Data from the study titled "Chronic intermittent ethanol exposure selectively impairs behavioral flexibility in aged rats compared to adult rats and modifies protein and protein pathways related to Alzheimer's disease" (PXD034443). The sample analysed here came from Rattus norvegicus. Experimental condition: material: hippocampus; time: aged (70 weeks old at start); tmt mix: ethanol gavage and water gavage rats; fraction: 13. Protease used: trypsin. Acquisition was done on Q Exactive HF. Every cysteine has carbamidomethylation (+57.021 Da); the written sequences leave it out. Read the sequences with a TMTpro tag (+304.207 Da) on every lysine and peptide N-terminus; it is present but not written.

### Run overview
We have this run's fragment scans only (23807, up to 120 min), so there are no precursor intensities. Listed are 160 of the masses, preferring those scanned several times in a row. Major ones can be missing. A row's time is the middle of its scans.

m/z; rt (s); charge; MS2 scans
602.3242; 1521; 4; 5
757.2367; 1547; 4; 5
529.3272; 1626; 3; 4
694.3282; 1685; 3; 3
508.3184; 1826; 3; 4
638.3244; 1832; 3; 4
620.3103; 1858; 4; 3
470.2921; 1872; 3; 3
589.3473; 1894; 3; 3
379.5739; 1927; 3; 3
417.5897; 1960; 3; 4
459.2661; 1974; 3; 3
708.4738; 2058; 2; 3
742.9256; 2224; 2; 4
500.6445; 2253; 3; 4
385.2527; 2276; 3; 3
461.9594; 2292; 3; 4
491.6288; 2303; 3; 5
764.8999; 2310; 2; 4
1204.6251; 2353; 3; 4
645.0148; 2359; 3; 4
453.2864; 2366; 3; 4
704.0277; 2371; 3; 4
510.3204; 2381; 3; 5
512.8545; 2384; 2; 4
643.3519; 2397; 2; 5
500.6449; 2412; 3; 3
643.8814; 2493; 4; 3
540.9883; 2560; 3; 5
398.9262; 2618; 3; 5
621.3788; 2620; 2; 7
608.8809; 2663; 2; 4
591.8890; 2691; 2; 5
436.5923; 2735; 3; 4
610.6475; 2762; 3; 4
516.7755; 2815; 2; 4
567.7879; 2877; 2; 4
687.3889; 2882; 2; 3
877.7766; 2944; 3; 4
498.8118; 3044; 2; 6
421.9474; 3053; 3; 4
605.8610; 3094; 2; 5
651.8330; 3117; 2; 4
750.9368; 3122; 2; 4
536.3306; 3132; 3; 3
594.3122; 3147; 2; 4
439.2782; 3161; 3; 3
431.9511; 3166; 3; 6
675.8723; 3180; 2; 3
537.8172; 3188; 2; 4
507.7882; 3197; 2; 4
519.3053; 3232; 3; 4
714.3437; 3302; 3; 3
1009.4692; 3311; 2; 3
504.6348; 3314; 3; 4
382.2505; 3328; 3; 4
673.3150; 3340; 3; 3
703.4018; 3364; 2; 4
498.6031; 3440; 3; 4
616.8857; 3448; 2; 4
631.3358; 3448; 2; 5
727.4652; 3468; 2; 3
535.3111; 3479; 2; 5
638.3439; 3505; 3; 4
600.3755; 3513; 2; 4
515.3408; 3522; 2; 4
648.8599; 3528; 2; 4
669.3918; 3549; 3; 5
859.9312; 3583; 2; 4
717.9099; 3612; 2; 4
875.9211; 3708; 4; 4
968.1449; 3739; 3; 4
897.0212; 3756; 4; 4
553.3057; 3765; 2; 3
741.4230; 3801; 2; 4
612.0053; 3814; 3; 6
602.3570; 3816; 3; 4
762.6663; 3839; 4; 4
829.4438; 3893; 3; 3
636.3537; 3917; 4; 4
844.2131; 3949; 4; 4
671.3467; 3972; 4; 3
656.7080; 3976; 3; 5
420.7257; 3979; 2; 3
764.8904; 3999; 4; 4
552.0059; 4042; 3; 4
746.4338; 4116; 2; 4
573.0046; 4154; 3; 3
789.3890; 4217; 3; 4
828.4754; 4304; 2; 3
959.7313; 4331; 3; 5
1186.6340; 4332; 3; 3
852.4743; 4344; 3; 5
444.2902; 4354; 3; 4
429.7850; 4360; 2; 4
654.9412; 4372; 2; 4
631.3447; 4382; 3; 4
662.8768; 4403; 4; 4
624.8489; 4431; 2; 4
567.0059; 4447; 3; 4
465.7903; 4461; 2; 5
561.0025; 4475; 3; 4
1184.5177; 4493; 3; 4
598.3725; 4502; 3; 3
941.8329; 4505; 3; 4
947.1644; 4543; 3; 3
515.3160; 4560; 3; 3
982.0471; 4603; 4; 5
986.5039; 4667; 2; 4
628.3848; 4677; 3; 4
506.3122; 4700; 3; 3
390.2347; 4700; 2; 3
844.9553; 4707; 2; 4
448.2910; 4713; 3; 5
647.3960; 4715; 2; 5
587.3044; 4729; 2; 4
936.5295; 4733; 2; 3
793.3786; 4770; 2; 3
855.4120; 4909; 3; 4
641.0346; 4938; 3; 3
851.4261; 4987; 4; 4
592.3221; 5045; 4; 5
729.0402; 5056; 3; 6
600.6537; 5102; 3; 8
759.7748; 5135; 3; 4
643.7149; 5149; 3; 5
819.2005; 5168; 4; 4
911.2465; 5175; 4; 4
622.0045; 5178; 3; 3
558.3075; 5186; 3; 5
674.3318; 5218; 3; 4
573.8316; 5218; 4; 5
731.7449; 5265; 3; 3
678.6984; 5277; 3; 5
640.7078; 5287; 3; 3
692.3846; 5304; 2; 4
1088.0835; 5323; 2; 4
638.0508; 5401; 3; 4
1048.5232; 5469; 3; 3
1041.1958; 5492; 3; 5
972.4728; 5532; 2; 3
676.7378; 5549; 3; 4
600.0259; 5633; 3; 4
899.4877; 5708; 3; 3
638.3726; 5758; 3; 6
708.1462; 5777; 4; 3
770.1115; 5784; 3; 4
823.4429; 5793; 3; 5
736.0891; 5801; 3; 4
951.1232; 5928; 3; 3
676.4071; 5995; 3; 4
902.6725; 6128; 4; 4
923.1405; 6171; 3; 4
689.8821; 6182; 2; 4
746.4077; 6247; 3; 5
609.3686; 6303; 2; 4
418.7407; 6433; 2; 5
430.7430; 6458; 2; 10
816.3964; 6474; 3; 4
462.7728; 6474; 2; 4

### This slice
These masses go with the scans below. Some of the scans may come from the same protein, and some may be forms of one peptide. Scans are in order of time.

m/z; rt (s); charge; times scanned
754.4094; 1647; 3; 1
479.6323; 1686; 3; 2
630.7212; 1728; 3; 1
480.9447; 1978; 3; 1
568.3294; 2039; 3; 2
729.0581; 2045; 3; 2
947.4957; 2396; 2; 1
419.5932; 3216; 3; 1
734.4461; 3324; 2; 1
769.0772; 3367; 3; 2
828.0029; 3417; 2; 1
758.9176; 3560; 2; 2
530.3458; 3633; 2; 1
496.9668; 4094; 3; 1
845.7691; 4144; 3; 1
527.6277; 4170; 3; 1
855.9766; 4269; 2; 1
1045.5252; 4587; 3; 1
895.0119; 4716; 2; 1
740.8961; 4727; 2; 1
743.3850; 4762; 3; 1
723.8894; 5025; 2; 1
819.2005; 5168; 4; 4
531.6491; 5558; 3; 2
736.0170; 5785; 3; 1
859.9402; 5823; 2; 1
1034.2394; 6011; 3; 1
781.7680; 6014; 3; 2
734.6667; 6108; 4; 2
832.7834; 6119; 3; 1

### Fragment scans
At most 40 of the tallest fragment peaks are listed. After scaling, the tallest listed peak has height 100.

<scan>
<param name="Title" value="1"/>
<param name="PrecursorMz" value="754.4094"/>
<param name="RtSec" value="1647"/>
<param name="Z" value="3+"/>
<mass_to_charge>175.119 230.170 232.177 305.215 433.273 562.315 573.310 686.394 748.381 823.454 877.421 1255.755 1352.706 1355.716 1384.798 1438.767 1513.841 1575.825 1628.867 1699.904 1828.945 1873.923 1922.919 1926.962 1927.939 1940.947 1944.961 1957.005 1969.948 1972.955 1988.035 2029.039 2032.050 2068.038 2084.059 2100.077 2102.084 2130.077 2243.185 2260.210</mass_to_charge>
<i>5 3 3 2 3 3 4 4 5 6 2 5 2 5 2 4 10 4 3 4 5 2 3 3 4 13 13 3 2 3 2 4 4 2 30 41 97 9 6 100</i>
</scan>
Potential peptides:
#1 QEADEEKHLNQGVR	very high, 99%
Source protein: receptor protein-tyrosine kinase (Epha4, D3ZZK3)
Peaks accounted for:
* 1513.841 = y10
* 823.454 = y7
* 175.119 = y1
* 748.381 = b4
* 1828.945 = y13
* 1255.755 = y8
* 1575.825 = b8
* 573.310 = y5
* 1699.904 = y12
* 1438.767 = b7
* 686.394 = y6
* 433.273 = b1
* 1628.867 = y11
* 562.315 = b2
* 1384.798 = y9
* 877.421 = b5
* 305.215 = whole tag
* 1988.035 = b12

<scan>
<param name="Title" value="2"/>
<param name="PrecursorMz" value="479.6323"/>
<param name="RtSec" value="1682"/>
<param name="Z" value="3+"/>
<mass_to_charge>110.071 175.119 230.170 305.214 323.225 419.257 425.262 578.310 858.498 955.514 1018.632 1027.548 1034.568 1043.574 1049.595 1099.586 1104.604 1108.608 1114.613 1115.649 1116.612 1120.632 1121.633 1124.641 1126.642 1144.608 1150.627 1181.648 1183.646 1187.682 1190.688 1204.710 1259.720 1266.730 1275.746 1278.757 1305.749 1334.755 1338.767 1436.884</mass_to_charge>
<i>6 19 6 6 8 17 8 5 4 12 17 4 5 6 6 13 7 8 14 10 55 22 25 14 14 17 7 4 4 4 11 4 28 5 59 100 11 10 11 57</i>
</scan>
Potential peptides: unknown

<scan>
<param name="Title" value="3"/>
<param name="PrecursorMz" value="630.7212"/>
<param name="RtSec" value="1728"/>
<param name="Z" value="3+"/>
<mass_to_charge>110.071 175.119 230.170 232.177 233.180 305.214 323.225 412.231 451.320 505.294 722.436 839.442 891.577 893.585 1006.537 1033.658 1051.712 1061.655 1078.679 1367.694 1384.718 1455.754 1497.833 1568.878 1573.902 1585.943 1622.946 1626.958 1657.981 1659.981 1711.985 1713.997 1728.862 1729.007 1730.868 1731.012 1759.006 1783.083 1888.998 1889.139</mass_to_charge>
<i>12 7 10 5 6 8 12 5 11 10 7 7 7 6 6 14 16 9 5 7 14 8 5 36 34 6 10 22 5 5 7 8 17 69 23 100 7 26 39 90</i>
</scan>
Potential peptides:
#1 SASSTTPAKK	low, 60%
Source protein: RB binding protein 6, ubiquitin ligase (Rbbp6, A0ABK0LEQ4), if the peptide is right
Peaks accounted for:
* 1051.712 = y4
* 451.320 = y1
* 305.214 = whole tag
* 839.442 = b6

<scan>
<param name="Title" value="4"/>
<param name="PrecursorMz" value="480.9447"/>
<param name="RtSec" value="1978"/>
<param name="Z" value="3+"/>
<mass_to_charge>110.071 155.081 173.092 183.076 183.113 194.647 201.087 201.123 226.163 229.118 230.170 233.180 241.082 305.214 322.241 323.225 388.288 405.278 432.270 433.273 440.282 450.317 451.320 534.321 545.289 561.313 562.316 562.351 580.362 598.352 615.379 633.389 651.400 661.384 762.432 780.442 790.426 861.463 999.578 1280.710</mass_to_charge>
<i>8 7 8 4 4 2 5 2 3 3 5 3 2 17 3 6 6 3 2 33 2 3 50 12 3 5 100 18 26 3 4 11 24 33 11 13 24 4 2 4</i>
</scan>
Potential peptides:
#1 QEVEAEK	very high, 99%
Source protein: Pleckstrin homology domain containing A6 (Plekha6, A0A8I6AI30)
Peaks accounted for:
* 562.316 = b2
* 451.320 = y1
* 661.384 = b3
* 433.273 = b1
* 580.362 = y2
* 790.426 = b4
* 651.400 = y3
* 562.351 = y2-H2O
* 305.214 = whole tag
* 780.442 = y4
* 534.321 = a2
* 633.389 = a3
* 762.432 = y4-H2O
* 173.092 = internal EA-CO
* 201.087 = internal EA
* 861.463 = b5
* 183.076 = internal EA-H2O
* 405.278 = a1
* 545.289 = b2-NH3
* 229.118 = internal EV
* 226.163 = y1^2
* 201.123 = internal EV-CO

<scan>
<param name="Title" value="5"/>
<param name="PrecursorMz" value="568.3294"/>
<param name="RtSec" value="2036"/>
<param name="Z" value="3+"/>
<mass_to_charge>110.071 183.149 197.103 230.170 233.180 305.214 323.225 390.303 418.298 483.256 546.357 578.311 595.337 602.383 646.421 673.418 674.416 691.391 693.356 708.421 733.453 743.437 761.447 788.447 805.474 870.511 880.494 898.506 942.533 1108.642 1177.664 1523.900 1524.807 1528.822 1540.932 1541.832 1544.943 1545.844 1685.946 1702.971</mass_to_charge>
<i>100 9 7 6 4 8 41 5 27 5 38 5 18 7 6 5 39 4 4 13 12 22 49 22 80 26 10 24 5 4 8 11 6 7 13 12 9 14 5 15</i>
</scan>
Potential peptides: no peptide assigned

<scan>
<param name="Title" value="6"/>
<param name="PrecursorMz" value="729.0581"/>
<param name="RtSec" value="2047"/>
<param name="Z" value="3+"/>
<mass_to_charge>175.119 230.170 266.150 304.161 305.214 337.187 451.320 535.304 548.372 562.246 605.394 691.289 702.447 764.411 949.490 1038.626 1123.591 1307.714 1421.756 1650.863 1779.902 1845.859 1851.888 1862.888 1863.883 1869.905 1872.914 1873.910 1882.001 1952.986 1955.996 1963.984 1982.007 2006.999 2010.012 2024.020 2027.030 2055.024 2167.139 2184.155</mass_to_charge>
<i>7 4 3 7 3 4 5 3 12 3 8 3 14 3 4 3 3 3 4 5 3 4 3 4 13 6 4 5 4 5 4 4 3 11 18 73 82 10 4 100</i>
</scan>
Potential peptides:
#1 TETQNALKEEEER	high, 90%
Source protein: Transcriptional regulator ATRX (Atrx, A0A8I6GFB1)
Peaks accounted for:
* 175.119 = y1
* 304.161 = y2
* 1650.863 = y11
* 1882.001 = b11
* 949.490 = b6
* 1421.756 = y9
* 562.246 = y4
* 535.304 = b2
* 691.289 = y5
* 1779.902 = y12
* 1307.714 = y8
* 764.411 = b4
* 305.214 = whole tag
* 1123.591 = y6

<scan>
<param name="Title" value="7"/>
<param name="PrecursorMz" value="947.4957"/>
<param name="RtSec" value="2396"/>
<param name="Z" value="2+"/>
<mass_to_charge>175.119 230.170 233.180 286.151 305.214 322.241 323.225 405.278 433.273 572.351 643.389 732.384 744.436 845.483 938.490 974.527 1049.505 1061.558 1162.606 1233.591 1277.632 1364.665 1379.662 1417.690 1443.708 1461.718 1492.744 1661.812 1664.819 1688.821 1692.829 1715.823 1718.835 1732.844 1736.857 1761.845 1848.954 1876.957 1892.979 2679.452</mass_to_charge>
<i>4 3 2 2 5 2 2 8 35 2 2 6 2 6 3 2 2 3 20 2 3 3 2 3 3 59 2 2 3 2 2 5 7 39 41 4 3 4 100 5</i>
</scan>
Potential peptides:
#1 QPSDTSETTAGLVQR	very high, 99%
Source protein: Rho guanine nucleotide exchange factor 11 (Arhgef11, Q9ES67)
Peaks accounted for:
* 1461.718 = y14
* 433.273 = b1
* 1162.606 = y11
* 405.278 = a1
* 845.483 = y8
* 732.384 = b4
* 305.214 = whole tag
* 175.119 = y1
* 938.490 = p-H2O^2
* 1277.632 = y12
* 1061.558 = y10
* 1364.665 = y13
* 1443.708 = y14-H2O
* 1379.662 = b11
* 1049.505 = b7
* 1233.591 = b9-H2O
* 643.389 = y6
* 974.527 = y9
* 572.351 = y5
* 744.436 = y7
* 1492.744 = b12
* 286.151 = y2-NH3

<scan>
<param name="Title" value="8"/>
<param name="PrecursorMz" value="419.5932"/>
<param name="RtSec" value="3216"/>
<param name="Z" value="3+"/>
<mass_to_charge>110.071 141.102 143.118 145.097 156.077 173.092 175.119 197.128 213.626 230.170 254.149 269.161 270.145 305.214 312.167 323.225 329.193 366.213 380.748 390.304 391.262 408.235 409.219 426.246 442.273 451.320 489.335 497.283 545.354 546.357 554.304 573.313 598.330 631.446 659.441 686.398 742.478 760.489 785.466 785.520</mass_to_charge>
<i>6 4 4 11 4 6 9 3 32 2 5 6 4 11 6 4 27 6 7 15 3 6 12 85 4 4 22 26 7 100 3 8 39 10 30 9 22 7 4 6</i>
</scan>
Potential peptides:
#1 IAGITAPPGR	very high, 99%
Source protein: Succinate--CoA ligase [ADP/GDP-forming] subunit alpha, mitochondrial (Suclg1, P13086)
Peaks accounted for:
* 546.357 = b3
* 426.246 = y4
* 598.330 = y6
* 213.626 = y4^2
* 659.441 = b4
* 329.193 = y3
* 497.283 = y5
* 742.478 = b5-H2O
* 489.335 = b2
* 390.304 = a1
* 409.219 = y4-NH3
* 305.214 = whole tag
* 145.097 = internal TA-CO
* 631.446 = a4
* 175.119 = y1
* 760.489 = b5
* 312.167 = y3-NH3
* 173.092 = internal TA
* 408.235 = y4-H2O
* 270.145 = internal TAP

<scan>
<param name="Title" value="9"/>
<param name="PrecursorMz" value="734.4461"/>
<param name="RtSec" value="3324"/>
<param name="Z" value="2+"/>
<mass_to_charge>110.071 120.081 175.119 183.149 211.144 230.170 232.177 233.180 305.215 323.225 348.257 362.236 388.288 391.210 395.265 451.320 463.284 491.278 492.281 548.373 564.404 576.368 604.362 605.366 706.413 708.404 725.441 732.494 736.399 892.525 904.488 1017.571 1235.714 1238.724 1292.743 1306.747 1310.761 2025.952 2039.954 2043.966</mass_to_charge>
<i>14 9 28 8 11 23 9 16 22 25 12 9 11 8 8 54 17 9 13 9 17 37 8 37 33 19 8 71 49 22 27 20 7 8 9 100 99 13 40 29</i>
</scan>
Potential peptides:
#1 GTLCPALK	very high, 99%
Source protein: Small G protein signaling modulator 3 (Sgsm3, Q6P6R7)
Peaks accounted for:
* 732.494 = y4
* 451.320 = y1
* 736.399 = b4
* 576.368 = b3
* 904.488 = b6
* 305.215 = whole tag
* 892.525 = y5
* 1017.571 = b7
* 708.404 = a4
* 564.404 = y2
* 463.284 = b2
* 362.236 = b1
* 548.373 = a3
* 725.441 = p-H2O^2

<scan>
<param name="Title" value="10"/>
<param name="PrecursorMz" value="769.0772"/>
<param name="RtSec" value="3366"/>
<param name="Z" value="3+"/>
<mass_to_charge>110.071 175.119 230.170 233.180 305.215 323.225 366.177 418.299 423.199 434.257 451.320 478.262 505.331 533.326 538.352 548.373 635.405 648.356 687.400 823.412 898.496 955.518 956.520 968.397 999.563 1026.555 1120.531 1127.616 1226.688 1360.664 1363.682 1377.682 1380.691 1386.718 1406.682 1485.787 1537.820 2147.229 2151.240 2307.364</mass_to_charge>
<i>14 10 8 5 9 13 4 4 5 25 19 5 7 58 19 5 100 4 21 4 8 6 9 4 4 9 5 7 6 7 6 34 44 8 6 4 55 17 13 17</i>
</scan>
Potential peptides:
#1 EVPGPNGATEEDGIPSK	very high, 99%
Source protein: Choline-phosphate cytidylyltransferase A (Pcyt1a, P19836)
Peaks accounted for:
* 635.405 = y3
* 533.326 = b2
* 434.257 = b1
* 687.400 = b4
* 451.320 = y1
* 538.352 = y2
* 305.215 = whole tag
* 1026.555 = b8
* 898.496 = b6
* 505.331 = a2
* 955.518 = b7
* 423.199 = internal PGPNG
* 366.177 = internal PGPN

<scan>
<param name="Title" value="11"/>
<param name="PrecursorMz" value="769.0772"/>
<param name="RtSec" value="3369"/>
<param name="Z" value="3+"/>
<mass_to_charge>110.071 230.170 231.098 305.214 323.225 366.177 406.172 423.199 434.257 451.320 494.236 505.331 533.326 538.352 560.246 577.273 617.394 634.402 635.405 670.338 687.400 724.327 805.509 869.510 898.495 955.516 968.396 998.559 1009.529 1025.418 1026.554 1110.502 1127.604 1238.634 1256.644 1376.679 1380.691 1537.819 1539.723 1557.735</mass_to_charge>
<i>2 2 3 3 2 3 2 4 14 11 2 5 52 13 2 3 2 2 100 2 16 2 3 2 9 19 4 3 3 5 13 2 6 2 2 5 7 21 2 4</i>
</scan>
Same precursor as scan 10 and at about the same time. Shared peaks include that scan's b2, b4, b6, b7, b8, y1, y2 and y3.
Potential peptides:
#1 EVPGPNGATEEDGIPSK	very high, 99%
Source protein: Choline-phosphate cytidylyltransferase A (Pcyt1a, P19836)
Peaks accounted for:
* 635.405 = y3
* 533.326 = b2
* 955.516 = b7
* 687.400 = b4
* 434.257 = b1
* 1026.554 = b8
* 538.352 = y2
* 451.320 = y1
* 898.495 = b6
* 1127.604 = b9
* 505.331 = a2
* 423.199 = internal PGPNG
* 1557.735 = b13
* 231.098 = internal TE
* 366.177 = internal PGPN
* 805.509 = y5
* 1009.529 = b8-NH3
* 305.214 = whole tag
* 998.559 = a8
* 1256.644 = b10
* 494.236 = internal PGPNGA
* 617.394 = y3-H2O
* 1539.723 = b13-H2O
* 1238.634 = b10-H2O

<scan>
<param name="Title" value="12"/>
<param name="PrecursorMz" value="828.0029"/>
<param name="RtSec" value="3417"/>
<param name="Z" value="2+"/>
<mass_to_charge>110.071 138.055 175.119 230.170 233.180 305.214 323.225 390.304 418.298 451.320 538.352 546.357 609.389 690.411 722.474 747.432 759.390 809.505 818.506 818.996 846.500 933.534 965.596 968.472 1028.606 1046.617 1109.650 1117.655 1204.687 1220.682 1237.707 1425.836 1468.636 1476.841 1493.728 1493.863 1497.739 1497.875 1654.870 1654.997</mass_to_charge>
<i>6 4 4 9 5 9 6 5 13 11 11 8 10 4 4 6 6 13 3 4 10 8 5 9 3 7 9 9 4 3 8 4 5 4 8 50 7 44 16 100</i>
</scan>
Potential peptides:
#1 LQGSGVSLASK	very high, 99%
Source protein: AHNAK nucleoprotein (Ahnak, A0ABK0LFP9)
Peaks accounted for:
* 1654.997 = p
* 418.298 = b1
* 809.505 = y5
* 451.320 = y1
* 538.352 = y2
* 846.500 = b6
* 609.389 = y3
* 1117.655 = b9
* 1109.650 = y9
* 305.214 = whole tag
* 933.534 = b7
* 546.357 = b2
* 1237.707 = y10
* 1046.617 = b8
* 747.432 = b5
* 965.596 = y7
* 390.304 = a1
* 722.474 = y4
* 690.411 = b4
* 1204.687 = b10
* 818.996 = p-H2O^2
* 1028.606 = b8-H2O
* 1220.682 = y10-NH3
* 818.506 = a6

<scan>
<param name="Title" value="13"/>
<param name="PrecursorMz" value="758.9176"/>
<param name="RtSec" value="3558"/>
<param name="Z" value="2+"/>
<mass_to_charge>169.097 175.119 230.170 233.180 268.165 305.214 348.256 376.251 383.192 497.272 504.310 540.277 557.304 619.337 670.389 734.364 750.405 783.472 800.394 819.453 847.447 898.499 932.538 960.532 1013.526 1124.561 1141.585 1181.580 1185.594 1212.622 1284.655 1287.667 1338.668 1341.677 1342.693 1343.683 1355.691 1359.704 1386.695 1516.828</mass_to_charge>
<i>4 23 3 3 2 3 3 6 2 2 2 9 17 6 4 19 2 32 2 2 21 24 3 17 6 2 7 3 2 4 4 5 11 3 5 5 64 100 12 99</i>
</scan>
Potential peptides:
#1 AQDDLIPAVDR	very high, 99%
Source protein: Shiftless antiviral inhibitor of ribosomal frameshifting protein homolog (Shfl, Q5RJN4)
Peaks accounted for:
* 1516.828 = p
* 783.472 = y7
* 898.499 = y8
* 175.119 = y1
* 847.447 = b5
* 734.364 = b4
* 557.304 = y5
* 960.532 = b6
* 540.277 = y5-NH3
* 1141.585 = y10
* 376.251 = b1
* 1013.526 = y9
* 619.337 = b3
* 670.389 = y6
* 305.214 = whole tag
* 348.256 = a1
* 932.538 = a6
* 504.310 = b2
* 268.165 = internal PAV
* 383.192 = internal PAVD
* 1124.561 = y10-NH3
* 750.405 = p-NH3^2
* 819.453 = a5

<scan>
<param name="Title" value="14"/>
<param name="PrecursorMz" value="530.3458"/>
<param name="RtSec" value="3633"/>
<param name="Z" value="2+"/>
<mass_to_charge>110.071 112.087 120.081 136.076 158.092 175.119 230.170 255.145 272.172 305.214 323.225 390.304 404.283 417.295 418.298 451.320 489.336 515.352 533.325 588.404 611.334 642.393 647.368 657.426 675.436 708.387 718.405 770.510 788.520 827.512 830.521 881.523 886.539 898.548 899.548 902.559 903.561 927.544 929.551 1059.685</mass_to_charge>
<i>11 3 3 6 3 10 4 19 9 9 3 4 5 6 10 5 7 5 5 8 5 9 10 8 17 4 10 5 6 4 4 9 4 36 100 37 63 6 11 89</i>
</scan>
Potential peptides:
#1 IAVSLPR	moderate, 75%
#2 LAVSLPR	very low, 15%
#3 LLGSLPR	very low, 10%
Source protein: Small G protein signaling modulator 3 (Sgsm3, Q6P6R7)
Peaks accounted for, taking the likeliest candidate:
* 1059.685 = p
* 255.145 = y2-NH3
* 675.436 = b4
* 175.119 = y1
* 418.298 = b1
* 272.172 = y2
* 642.393 = y6
* 305.214 = whole tag
* 588.404 = b3
* 657.426 = b4-H2O
* 489.336 = b2
* 788.520 = b5
* 770.510 = b5-H2O
* 390.304 = a1
* 158.092 = y1-NH3
* 112.087 = immonium R-NH3

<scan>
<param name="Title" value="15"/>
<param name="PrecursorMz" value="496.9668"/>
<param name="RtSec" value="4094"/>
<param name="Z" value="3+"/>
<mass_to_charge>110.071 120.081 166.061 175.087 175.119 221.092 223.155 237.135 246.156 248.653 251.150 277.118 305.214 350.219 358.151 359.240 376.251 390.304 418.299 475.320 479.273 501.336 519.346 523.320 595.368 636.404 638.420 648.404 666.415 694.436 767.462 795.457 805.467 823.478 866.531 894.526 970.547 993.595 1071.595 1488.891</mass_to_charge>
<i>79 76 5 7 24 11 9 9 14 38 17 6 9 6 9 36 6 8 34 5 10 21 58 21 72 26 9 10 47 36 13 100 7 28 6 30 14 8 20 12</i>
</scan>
Potential peptides:
#1 LTFEVVHLAR	very high, 99%
Source protein: Inositol 1,4,5-trisphosphate-gated calcium channel ITPR2 (Itpr2, P29995)
Peaks accounted for:
* 795.457 = b4
* 110.071 = immonium H
* 120.081 = immonium F
* 595.368 = y5
* 519.346 = b2
* 666.415 = b3
* 248.653 = y4^2
* 359.240 = y3
* 694.436 = y6
* 418.299 = b1
* 894.526 = b5
* 823.478 = y7
* 175.119 = y1
* 501.336 = b2-H2O
* 1071.595 = y9
* 251.150 = internal HL
* 970.547 = y8
* 246.156 = y2
* 767.462 = a4
* 1488.891 = p
* 479.273 = y4-NH3
* 648.404 = b3-H2O
* 638.420 = a3
* 237.135 = internal VH
* 223.155 = internal HL-CO
* 305.214 = whole tag
* 390.304 = a1
* 993.595 = b6
* 805.467 = y7-H2O
* 277.118 = internal FE
* 866.531 = a5
* 350.219 = internal VHL

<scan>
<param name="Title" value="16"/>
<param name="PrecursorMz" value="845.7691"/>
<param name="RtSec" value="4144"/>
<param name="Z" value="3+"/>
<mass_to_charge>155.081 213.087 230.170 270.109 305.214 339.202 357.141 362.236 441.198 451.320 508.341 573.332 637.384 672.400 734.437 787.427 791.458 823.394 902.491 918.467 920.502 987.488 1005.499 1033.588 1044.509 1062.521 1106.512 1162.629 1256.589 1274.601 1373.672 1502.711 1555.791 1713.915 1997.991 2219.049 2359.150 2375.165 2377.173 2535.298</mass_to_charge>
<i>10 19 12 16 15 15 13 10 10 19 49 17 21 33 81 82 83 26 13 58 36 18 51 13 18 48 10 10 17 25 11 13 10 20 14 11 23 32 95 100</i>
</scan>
Potential peptides:
#1 GPNVDMSGPDVEIEGPEGK	very high, 99%
Source protein: AHNAK nucleoprotein (Ahnak, A0ABK0LFP9)
Peaks accounted for:
* 2535.298 = p
* 791.458 = y5
* 787.427 = b5
* 734.437 = y4
* 918.467 = b6
* 1005.499 = b7
* 508.341 = y2
* 1062.521 = b8
* 920.502 = y6
* 672.400 = b4
* 1274.601 = b10
* 637.384 = y3
* 213.087 = internal PD
* 451.320 = y1
* 1044.509 = b8-H2O
* 987.488 = b7-H2O
* 1256.589 = b10-H2O
* 573.332 = b3
* 270.109 = internal GPD
* 305.214 = whole tag
* 1033.588 = y7
* 1502.711 = b12
* 902.491 = y6-H2O
* 357.141 = internal SGPD
* 1373.672 = b11
* 362.236 = b1
* 441.198 = internal PDVE
* 1162.629 = y8
* 155.081 = internal GP

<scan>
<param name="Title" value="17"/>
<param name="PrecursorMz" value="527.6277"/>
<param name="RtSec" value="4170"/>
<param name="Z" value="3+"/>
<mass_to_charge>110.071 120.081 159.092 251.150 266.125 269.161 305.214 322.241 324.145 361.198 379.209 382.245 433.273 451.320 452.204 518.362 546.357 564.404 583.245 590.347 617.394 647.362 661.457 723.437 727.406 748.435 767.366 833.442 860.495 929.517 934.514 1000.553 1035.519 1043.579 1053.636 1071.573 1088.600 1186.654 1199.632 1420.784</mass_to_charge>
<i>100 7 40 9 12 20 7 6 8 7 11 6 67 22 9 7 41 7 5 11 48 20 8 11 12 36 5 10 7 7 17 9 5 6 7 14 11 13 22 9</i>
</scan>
Potential peptides:
#1 QIAMWHQLHL	very high, 99%
Source protein: Synaptotagmin-13 (Syt13, Q925B5)
Peaks accounted for:
* 110.071 = immonium H
* 433.273 = b1
* 617.394 = b3
* 546.357 = b2
* 159.092 = immonium W
* 748.435 = b4
* 1199.632 = b7
* 269.161 = y2
* 647.362 = y5
* 934.514 = b5
* 1071.573 = b6
* 266.125 = internal HQ
* 379.209 = internal HQL
* 833.442 = y6
* 452.204 = internal WHQ
* 251.150 = y2-H2O
* 324.145 = internal WH
* 305.214 = whole tag
* 518.362 = a2
* 1043.579 = a6
* 382.245 = y3
* 583.245 = internal MWHQ
* 1035.519 = y8

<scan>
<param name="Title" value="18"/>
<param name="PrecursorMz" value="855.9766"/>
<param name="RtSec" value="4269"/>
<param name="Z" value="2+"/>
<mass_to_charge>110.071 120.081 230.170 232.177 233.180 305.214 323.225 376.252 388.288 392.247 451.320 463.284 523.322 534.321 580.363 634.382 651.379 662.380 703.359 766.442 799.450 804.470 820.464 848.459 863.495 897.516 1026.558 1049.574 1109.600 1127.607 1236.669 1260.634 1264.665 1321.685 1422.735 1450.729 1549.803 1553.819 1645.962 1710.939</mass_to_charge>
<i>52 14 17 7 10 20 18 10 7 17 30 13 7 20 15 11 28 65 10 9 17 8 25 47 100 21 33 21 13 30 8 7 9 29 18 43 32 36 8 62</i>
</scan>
Potential peptides:
#1 SAAQWPWEK	very high, 99%
Source protein: Protein O-glucosyltransferase 1 (Poglut1, G3V9D0)
Peaks accounted for:
* 863.495 = y4
* 662.380 = b4
* 1710.939 = p
* 848.459 = b5
* 451.320 = y1
* 820.464 = a5
* 1049.574 = y5
* 534.321 = b3
* 305.214 = whole tag
* 392.247 = b1
* 580.363 = y2
* 463.284 = b2
* 634.382 = a4
* 766.442 = y3
* 1260.634 = b8

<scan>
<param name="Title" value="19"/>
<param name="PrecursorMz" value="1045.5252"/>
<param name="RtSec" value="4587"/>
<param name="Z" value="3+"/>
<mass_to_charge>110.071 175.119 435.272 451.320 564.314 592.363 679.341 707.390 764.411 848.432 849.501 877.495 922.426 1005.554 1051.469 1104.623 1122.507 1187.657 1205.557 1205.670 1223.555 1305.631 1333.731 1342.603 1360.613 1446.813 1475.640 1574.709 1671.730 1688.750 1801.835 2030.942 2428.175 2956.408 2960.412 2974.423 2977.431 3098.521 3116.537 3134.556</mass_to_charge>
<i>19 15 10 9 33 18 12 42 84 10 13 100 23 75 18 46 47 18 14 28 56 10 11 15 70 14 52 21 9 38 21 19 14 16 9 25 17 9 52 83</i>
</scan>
Potential peptides:
#1 STVDGLQVTQLNVDHTAENEDELFR	very high, 99%
Source protein: TGF-beta activated kinase 1/MAP3K7 binding protein 1 (Tab1, A0A0U1RRU5)
Peaks accounted for:
* 877.495 = b6
* 764.411 = b5
* 3134.556 = p
* 1005.554 = b7
* 1360.613 = y11
* 1223.555 = y10
* 1475.640 = y12
* 1122.507 = y9
* 1104.623 = b8
* 707.390 = b4
* 1688.750 = y14
* 564.314 = y4
* 1205.670 = b9
* 922.426 = y7
* 1801.835 = y15
* 1574.709 = y13
* 2030.942 = y17
* 110.071 = immonium H
* 592.363 = b3
* 1051.469 = y8
* 1187.657 = b9-H2O
* 1342.603 = y11-H2O
* 175.119 = y1
* 2428.175 = y21
* 1446.813 = b11
* 849.501 = a6
* 679.341 = y5
* 1333.731 = b10
* 435.272 = y3
* 1671.730 = y14-NH3

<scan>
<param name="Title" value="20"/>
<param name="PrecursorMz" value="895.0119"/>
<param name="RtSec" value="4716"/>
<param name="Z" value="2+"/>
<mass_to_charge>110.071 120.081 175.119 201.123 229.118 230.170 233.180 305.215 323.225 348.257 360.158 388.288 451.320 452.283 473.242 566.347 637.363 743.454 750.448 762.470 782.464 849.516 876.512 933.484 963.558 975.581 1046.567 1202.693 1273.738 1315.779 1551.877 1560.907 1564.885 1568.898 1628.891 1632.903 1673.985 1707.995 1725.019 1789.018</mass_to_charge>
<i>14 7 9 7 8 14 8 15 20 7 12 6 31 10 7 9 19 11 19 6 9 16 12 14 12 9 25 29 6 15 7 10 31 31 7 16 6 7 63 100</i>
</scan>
Potential peptides:
#1 FGQIVNM[+15.9949]LDK	very high, 99%
Source protein: receptor protein-tyrosine kinase (Epha4, D3ZZK3)
Peaks accounted for:
* 1789.018 = p
* 451.320 = y1
* 637.363 = b3
* 750.448 = b4
* 849.516 = b5
* 305.215 = whole tag
* 963.558 = b6
* 876.512 = y5-CH4SO
* 452.283 = b1
* 975.581 = y6-CH4SO
* 566.347 = y2
* 120.081 = immonium F
* 762.470 = y4-CH4SO
* 1273.738 = y9-CH4SO

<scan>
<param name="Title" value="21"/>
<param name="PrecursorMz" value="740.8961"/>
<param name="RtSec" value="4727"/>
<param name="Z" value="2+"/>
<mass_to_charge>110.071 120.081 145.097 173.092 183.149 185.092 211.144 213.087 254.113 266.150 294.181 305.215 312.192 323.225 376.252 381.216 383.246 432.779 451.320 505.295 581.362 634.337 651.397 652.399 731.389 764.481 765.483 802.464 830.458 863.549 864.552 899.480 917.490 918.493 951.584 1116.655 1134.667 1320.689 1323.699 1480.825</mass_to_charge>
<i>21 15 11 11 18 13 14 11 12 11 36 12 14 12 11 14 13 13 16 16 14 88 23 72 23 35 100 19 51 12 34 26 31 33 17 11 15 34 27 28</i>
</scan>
Potential peptides:
#1 AEEPVSPLTAY	very high, 99%
Source protein: Ankyrin-3 (Ank3, O70511)
Peaks accounted for:
* 634.337 = b3
* 830.458 = b5
* 294.181 = internal PLT-H2O
* 918.493 = b6+i
* 917.490 = b6
* 899.480 = b6-H2O
* 731.389 = b4
* 802.464 = a5
* 505.295 = b2
* 381.216 = internal PVSP
* 312.192 = internal PLT
* 305.215 = whole tag
* 376.252 = b1

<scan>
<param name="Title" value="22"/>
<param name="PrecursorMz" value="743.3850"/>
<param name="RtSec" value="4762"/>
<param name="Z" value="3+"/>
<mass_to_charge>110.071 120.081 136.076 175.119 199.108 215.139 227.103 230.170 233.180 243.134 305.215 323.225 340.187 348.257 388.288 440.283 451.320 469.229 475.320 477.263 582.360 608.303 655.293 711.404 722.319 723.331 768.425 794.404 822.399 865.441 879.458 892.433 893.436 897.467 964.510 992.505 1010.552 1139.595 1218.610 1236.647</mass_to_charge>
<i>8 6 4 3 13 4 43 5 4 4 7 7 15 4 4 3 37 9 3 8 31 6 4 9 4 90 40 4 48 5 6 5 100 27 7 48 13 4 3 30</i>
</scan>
Potential peptides:
#1 GDMDVAVPEIEGEMK	very high, 99%
Source protein: AHNAK nucleoprotein (Ahnak, A0ABK0LFP9)
Peaks accounted for:
* 893.436 = b6
* 723.331 = b4
* 992.505 = b7
* 822.399 = b5
* 227.103 = internal PE
* 768.425 = y4
* 451.320 = y1
* 582.360 = y2
* 1236.647 = y8
* 897.467 = y5
* 340.187 = internal PEI
* 199.108 = internal PE-CO
* 1010.552 = y6
* 711.404 = y3
* 469.229 = internal PEIE
* 477.263 = b2
* 964.510 = a7
* 305.215 = whole tag
* 879.458 = y5-H2O
* 608.303 = b3
* 865.441 = a6
* 794.404 = a5
* 655.293 = internal PEIEGE
* 243.134 = internal EI
* 1139.595 = y7
* 215.139 = internal EI-CO
* 1218.610 = b9

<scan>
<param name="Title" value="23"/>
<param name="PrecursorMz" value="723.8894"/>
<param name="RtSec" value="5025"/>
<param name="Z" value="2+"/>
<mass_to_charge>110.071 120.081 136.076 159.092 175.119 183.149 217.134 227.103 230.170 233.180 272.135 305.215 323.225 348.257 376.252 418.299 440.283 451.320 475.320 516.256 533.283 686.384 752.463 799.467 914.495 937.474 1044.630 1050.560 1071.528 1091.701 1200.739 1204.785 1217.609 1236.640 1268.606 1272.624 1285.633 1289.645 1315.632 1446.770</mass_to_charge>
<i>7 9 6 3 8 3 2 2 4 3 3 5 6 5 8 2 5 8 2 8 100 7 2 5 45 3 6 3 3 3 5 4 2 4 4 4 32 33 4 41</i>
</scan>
Potential peptides:
#1 AFYLDPFNR	very high, 98%
Source protein: ArfGAP with RhoGAP domain, ankyrin repeat and PH domain 2 (Arap2, A0ABK0LIB6)
Peaks accounted for:
* 533.283 = y4
* 914.495 = b5
* 1446.770 = p
* 120.081 = immonium F
* 175.119 = y1
* 376.252 = b1
* 516.256 = y4-NH3
* 686.384 = b3
* 136.076 = immonium Y
* 305.215 = whole tag
* 348.257 = a1
* 799.467 = b4
* 1071.528 = y8
* 272.135 = y2-NH3

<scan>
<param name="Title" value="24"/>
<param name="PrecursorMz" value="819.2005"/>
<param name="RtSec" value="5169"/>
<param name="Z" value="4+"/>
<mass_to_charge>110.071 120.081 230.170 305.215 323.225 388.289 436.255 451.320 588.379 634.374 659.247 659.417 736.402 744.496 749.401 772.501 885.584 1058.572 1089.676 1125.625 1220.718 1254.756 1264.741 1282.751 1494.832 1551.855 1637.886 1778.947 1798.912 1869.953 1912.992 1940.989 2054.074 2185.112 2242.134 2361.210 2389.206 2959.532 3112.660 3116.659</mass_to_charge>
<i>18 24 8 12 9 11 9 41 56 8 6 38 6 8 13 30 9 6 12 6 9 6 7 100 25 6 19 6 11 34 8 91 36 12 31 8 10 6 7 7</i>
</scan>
Potential peptides:
#1 TLDDTKPDGSCAAIMGFILAHK	very high, 99%
Source protein: Amine oxidase [flavin-containing] B (Maob, P19643)
Peaks accounted for:
* 1282.751 = b6
* 1940.989 = b13
* 588.379 = y2
* 451.320 = y1
* 659.417 = y3
* 2054.074 = b14
* 1869.953 = b12
* 2242.134 = b16
* 772.501 = y4
* 1494.832 = b8
* 120.081 = immonium F
* 110.071 = immonium H
* 749.401 = b4
* 305.215 = whole tag
* 2185.112 = b15
* 1089.676 = y7
* 1798.912 = b11
* 2389.206 = b17
* 885.584 = y5
* 1220.718 = y8
* 2361.210 = a17
* 1912.992 = a13
* 634.374 = b3
* 1264.741 = b6-H2O
* 1551.855 = b9
* 1254.756 = a6

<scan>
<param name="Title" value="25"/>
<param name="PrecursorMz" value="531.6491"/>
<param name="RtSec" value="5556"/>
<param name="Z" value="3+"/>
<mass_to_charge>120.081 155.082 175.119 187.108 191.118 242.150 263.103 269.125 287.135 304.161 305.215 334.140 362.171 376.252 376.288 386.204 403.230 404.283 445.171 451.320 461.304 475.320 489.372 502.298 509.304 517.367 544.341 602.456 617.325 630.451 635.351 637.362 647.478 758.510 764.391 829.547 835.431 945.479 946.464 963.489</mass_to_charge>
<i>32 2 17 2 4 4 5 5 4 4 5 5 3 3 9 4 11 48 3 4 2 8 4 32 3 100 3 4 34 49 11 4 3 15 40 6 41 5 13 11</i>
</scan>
Potential peptides:
#1 VLLQAFDVVER	very high, 99%
Source protein: TGF-beta activated kinase 1/MAP3K7 binding protein 1 (Tab1, A0A0U1RRU5)
Peaks accounted for:
* 517.367 = b2
* 630.451 = b3
* 404.283 = b1
* 835.431 = y7
* 764.391 = y6
* 617.325 = y5
* 502.298 = y4
* 120.081 = immonium F
* 175.119 = y1
* 758.510 = b4
* 946.464 = y8-NH3
* 403.230 = y3
* 963.489 = y8
* 376.288 = a1
* 829.547 = b5
* 305.215 = whole tag
* 334.140 = internal AFD
* 263.103 = internal FD
* 945.479 = y8-H2O
* 287.135 = y2-NH3
* 304.161 = y2
* 602.456 = a3
* 242.150 = internal LQ
* 386.204 = y3-NH3
* 489.372 = a2
* 362.171 = internal FDV

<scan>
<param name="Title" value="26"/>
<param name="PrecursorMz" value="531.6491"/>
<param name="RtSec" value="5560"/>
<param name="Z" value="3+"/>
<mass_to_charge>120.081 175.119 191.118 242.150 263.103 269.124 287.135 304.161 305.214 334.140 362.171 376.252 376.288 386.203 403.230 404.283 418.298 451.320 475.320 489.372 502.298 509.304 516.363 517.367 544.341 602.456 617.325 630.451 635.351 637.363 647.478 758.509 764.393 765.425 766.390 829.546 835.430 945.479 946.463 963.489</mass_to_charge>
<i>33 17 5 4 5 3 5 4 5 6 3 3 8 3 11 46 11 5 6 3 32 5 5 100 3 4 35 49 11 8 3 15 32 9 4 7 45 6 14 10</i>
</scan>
Same precursor as scan 25 and at about the same time. The peaks in common include that scan's y1, y2, y3, y4, y5, y6, y7 and y8.
Potential peptides:
#1 VLLQAFDVVER	very high, 99%
Source protein: TGF-beta activated kinase 1/MAP3K7 binding protein 1 (Tab1, A0A0U1RRU5)
Peaks accounted for:
* 517.367 = b2
* 630.451 = b3
* 404.283 = b1
* 835.430 = y7
* 617.325 = y5
* 120.081 = immonium F
* 502.298 = y4
* 764.393 = y6
* 175.119 = y1
* 758.509 = b4
* 946.463 = y8-NH3
* 403.230 = y3
* 963.489 = y8
* 376.288 = a1
* 829.546 = b5
* 945.479 = y8-H2O
* 334.140 = internal AFD
* 305.214 = whole tag
* 263.103 = internal FD
* 287.135 = y2-NH3
* 304.161 = y2
* 602.456 = a3
* 242.150 = internal LQ
* 386.203 = y3-NH3
* 489.372 = a2
* 362.171 = internal FDV

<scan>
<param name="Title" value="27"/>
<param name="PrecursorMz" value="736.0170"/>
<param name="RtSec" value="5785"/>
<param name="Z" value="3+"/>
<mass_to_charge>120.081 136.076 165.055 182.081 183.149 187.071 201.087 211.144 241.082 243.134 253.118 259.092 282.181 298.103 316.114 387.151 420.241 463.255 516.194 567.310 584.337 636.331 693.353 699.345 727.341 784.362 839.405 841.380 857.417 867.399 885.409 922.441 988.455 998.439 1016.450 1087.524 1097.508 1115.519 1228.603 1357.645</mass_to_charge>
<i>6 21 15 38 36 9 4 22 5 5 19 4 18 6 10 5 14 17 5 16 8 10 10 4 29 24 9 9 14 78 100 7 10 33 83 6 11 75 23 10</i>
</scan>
Potential peptides:
#1 DFCGTMVIEGEEAPIAY	very high, 99%
Source protein: Amine oxidase [flavin-containing] B (Maob, P19643)
Peaks accounted for:
* 885.409 = b5
* 1016.450 = b6
* 867.399 = b5-H2O
* 1115.519 = b7
* 182.081 = y1
* 183.149 = internal PI-CO
* 998.439 = b6-H2O
* 727.341 = b3
* 784.362 = b4
* 1228.603 = b8
* 211.144 = internal PI
* 136.076 = immonium Y
* 253.118 = y2
* 282.181 = internal API
* 463.255 = y4
* 567.310 = b2
* 857.417 = a5
* 420.241 = b1
* 1097.508 = b7-H2O
* 988.455 = a6
* 316.114 = internal EGE
* 1357.645 = b9
* 187.071 = internal EG
* 120.081 = immonium F
* 298.103 = internal EGE-H2O
* 1087.524 = a7
* 243.134 = internal IE
* 241.082 = internal EE-H2O
* 387.151 = internal GEEA
* 699.345 = a3
* 259.092 = internal EE
* 201.087 = internal EA

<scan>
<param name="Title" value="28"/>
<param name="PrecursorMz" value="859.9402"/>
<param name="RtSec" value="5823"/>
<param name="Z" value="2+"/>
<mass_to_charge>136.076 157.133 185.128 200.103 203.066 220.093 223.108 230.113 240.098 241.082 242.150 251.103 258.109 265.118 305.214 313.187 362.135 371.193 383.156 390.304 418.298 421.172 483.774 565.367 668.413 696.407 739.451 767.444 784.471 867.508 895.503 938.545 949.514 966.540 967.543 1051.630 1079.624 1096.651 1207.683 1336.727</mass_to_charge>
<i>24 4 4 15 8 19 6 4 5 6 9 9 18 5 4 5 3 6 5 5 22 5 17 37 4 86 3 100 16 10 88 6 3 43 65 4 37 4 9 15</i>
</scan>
Potential peptides:
#1 LFMAQALQEYSN	very high, 99%
Source protein: Eukaryotic translation initiation factor 3 subunit H (Eif3h, Q6P9U8)
Peaks accounted for:
* 767.444 = b4
* 895.503 = b5
* 696.407 = b3
* 966.540 = b6
* 1079.624 = b7
* 565.367 = b2
* 136.076 = immonium Y
* 418.298 = b1
* 220.093 = y2
* 258.109 = internal QE
* 1336.727 = b9
* 200.103 = internal AQ
* 867.508 = a5
* 242.150 = internal LQ
* 251.103 = internal YS
* 1207.683 = b8
* 203.066 = y2-NH3
* 223.108 = internal YS-CO
* 938.545 = a6
* 371.193 = internal LQE
* 383.156 = y3
* 240.098 = internal QE-H2O
* 390.304 = a1
* 313.187 = internal QAL
* 421.172 = internal QEY
* 668.413 = a3
* 1051.630 = a7
* 230.113 = internal QE-CO
* 305.214 = whole tag
* 157.133 = internal AL-CO
* 185.128 = internal AL
* 739.451 = a4
* 949.514 = b6-NH3

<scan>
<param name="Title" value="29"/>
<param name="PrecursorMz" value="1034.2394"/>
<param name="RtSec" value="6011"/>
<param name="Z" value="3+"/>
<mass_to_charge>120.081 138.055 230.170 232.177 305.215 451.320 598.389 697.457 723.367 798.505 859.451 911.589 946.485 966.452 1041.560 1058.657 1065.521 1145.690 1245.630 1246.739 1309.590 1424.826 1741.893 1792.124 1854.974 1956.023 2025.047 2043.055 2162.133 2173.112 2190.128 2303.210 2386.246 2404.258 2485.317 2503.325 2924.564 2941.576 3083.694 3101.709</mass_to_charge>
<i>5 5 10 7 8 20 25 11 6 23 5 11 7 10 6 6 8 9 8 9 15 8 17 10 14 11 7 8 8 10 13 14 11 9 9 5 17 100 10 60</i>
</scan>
Potential peptides:
#1 GMTENEVEDKLTSFITVFK	very high, 99%
Source protein: Cullin 2 (Cul2, D4A0H4)
Peaks accounted for:
* 598.389 = y2
* 798.505 = y4
* 451.320 = y1
* 1741.893 = b10
* 1309.590 = b9
* 2303.210 = b15
* 1854.974 = b11
* 2190.128 = b14
* 1956.023 = b12
* 911.589 = y5
* 697.457 = y3
* 2386.246 = b16-H2O
* 966.452 = b6
* 1792.124 = y10
* 2173.112 = b14-NH3
* 2404.258 = b16
* 2485.317 = b17-H2O
* 1145.690 = y7
* 1246.739 = y8
* 305.215 = whole tag
* 1065.521 = b7
* 2043.055 = b13
* 2162.133 = a14
* 2025.047 = b13-H2O
* 1058.657 = y6
* 723.367 = b4
* 2503.325 = b17
* 120.081 = immonium F

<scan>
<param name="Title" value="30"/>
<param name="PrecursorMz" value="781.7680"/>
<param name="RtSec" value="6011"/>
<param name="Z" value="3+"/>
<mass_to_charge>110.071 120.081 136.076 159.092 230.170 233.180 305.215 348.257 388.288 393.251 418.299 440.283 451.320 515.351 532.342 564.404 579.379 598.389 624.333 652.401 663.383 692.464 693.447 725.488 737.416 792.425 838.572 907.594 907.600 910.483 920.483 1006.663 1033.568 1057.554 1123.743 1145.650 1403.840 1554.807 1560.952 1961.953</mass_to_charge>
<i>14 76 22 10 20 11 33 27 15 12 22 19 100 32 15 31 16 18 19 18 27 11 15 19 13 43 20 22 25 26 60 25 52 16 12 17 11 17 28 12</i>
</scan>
Potential peptides:
#1 LNMEQLLQSASMELK	very high, 99%
Source protein: Glypican-3 (Gpc3, P13265)
Peaks accounted for:
* 451.320 = y1
* 920.483 = b5
* 1033.568 = b6
* 792.425 = b4
* 305.215 = whole tag
* 564.404 = y2
* 663.383 = b3
* 418.299 = b1
* 532.342 = b2
* 693.447 = y3

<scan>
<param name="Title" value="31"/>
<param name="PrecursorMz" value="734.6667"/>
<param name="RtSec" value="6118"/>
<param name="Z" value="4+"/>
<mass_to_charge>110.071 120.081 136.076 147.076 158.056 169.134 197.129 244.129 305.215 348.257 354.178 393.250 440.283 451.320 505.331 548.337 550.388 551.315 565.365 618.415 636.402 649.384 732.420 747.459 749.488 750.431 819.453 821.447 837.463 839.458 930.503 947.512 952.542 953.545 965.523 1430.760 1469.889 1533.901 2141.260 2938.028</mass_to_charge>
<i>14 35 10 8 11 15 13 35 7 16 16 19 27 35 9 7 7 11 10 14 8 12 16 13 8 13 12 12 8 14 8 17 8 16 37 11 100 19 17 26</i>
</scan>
Potential peptides: none found

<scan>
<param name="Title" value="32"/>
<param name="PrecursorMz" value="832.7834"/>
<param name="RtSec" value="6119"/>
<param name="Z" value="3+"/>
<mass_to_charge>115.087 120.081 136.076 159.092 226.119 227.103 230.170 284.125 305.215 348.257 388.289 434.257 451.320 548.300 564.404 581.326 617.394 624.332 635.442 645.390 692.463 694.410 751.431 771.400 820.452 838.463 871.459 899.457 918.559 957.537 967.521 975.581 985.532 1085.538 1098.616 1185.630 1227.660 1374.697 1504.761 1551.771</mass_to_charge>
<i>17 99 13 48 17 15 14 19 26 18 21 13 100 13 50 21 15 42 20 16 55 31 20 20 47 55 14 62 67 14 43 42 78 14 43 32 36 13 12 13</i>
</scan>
Potential peptides:
#1 EFIGSFLEM[+15.9949]FGPEGALK	very high, 99%
Source protein: Choline-phosphate cytidylyltransferase A (Pcyt1a, P19836)
Peaks accounted for:
* 451.320 = y1
* 120.081 = immonium F
* 985.532 = b6
* 918.559 = y6
* 692.463 = y4
* 838.463 = b5
* 564.404 = y2
* 820.452 = b5-H2O
* 1098.616 = b7
* 967.521 = b6-H2O
* 975.581 = y7
* 1227.660 = b8
* 694.410 = b3
* 305.215 = whole tag
* 581.326 = b2
* 635.442 = y3
* 751.431 = b4
* 284.125 = internal GPE
* 227.103 = internal PE
* 957.537 = a6
* 1374.697 = b9
* 434.257 = b1

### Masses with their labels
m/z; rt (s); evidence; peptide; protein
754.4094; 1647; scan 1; QEADEEKHLNQGVR; Epha4
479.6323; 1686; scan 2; not assigned; -
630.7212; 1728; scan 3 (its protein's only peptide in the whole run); SASSTTPAKK (uncertain); Rbbp6, if the peptide is right (rests on one peptide)
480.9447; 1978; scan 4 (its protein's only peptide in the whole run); QEVEAEK; Plekha6 (rests on one peptide)
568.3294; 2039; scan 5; not assigned; -
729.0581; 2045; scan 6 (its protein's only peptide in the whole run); TETQNALKEEEER; Atrx (rests on one peptide)
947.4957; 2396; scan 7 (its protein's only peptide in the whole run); QPSDTSETTAGLVQR; Arhgef11 (rests on one peptide)
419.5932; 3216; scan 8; IAGITAPPGR; Suclg1
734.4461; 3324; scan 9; GTLCPALK; Sgsm3
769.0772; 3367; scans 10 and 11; EVPGPNGATEEDGIPSK; Pcyt1a
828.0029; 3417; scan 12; LQGSGVSLASK; Ahnak
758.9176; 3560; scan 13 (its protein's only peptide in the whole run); AQDDLIPAVDR; Shfl (rests on one peptide)
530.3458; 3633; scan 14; IAVSLPR (I or L uncertain); Sgsm3
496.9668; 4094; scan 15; LTFEVVHLAR; Itpr2
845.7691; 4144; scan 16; GPNVDMSGPDVEIEGPEGK; Ahnak
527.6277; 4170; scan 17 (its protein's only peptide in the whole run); QIAMWHQLHL; Syt13 (rests on one peptide)
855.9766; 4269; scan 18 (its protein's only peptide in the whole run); SAAQWPWEK; Poglut1 (rests on one peptide)
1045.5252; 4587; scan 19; STVDGLQVTQLNVDHTAENEDELFR; Tab1
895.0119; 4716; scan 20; FGQIVNM[+15.9949]LDK; Epha4
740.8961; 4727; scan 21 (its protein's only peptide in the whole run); AEEPVSPLTAY; Ank3 (rests on one peptide)
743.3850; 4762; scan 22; GDMDVAVPEIEGEMK; Ahnak
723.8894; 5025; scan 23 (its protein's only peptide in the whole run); AFYLDPFNR; Arap2 (rests on one peptide)
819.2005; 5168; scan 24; TLDDTKPDGSCAAIMGFILAHK; Maob
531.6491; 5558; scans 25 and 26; VLLQAFDVVER; Tab1
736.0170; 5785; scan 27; DFCGTMVIEGEEAPIAY; Maob
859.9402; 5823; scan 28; LFMAQALQEYSN; Eif3h
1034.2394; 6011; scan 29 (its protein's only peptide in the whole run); GMTENEVEDKLTSFITVFK; Cul2 (rests on one peptide)
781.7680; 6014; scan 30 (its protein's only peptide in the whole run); LNMEQLLQSASMELK; Gpc3 (rests on one peptide)
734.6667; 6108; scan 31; not assigned; -
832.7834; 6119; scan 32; EFIGSFLEM[+15.9949]FGPEGALK; Pcyt1a

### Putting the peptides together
- Scans 1 and 20: 2 peptides of receptor protein-tyrosine kinase (Epha4, D3ZZK3). These scans cover residues 581-594 and 871-880 of its 986 residues.
- Scans 9 and 14: 2 peptides of Small G protein signaling modulator 3 (Sgsm3, Q6P6R7). These scans cover residues 96-102 and 561-568 of its 749 residues.
- Scans 10, 11 and 32: 2 peptides of Choline-phosphate cytidylyltransferase A (Pcyt1a, P19836). These scans cover residues 17-33 and 284-300 of its 367 residues.
- Scans 12, 16 and 22: 3 peptides of AHNAK nucleoprotein (Ahnak, A0ABK0LFP9). These scans cover residues 1490-1504, 2236-2254 and 5636-5646 of its 5678 residues.
- Scans 19, 25 and 26: 2 peptides of TGF-beta activated kinase 1/MAP3K7 binding protein 1 (Tab1, A0A0U1RRU5). These scans cover residues 156-166 and 244-268 of its 553 residues.
- Scans 24 and 27: 2 peptides of Amine oxidase [flavin-containing] B (Maob, P19643). These scans cover residues 310-348 of its 520 residues.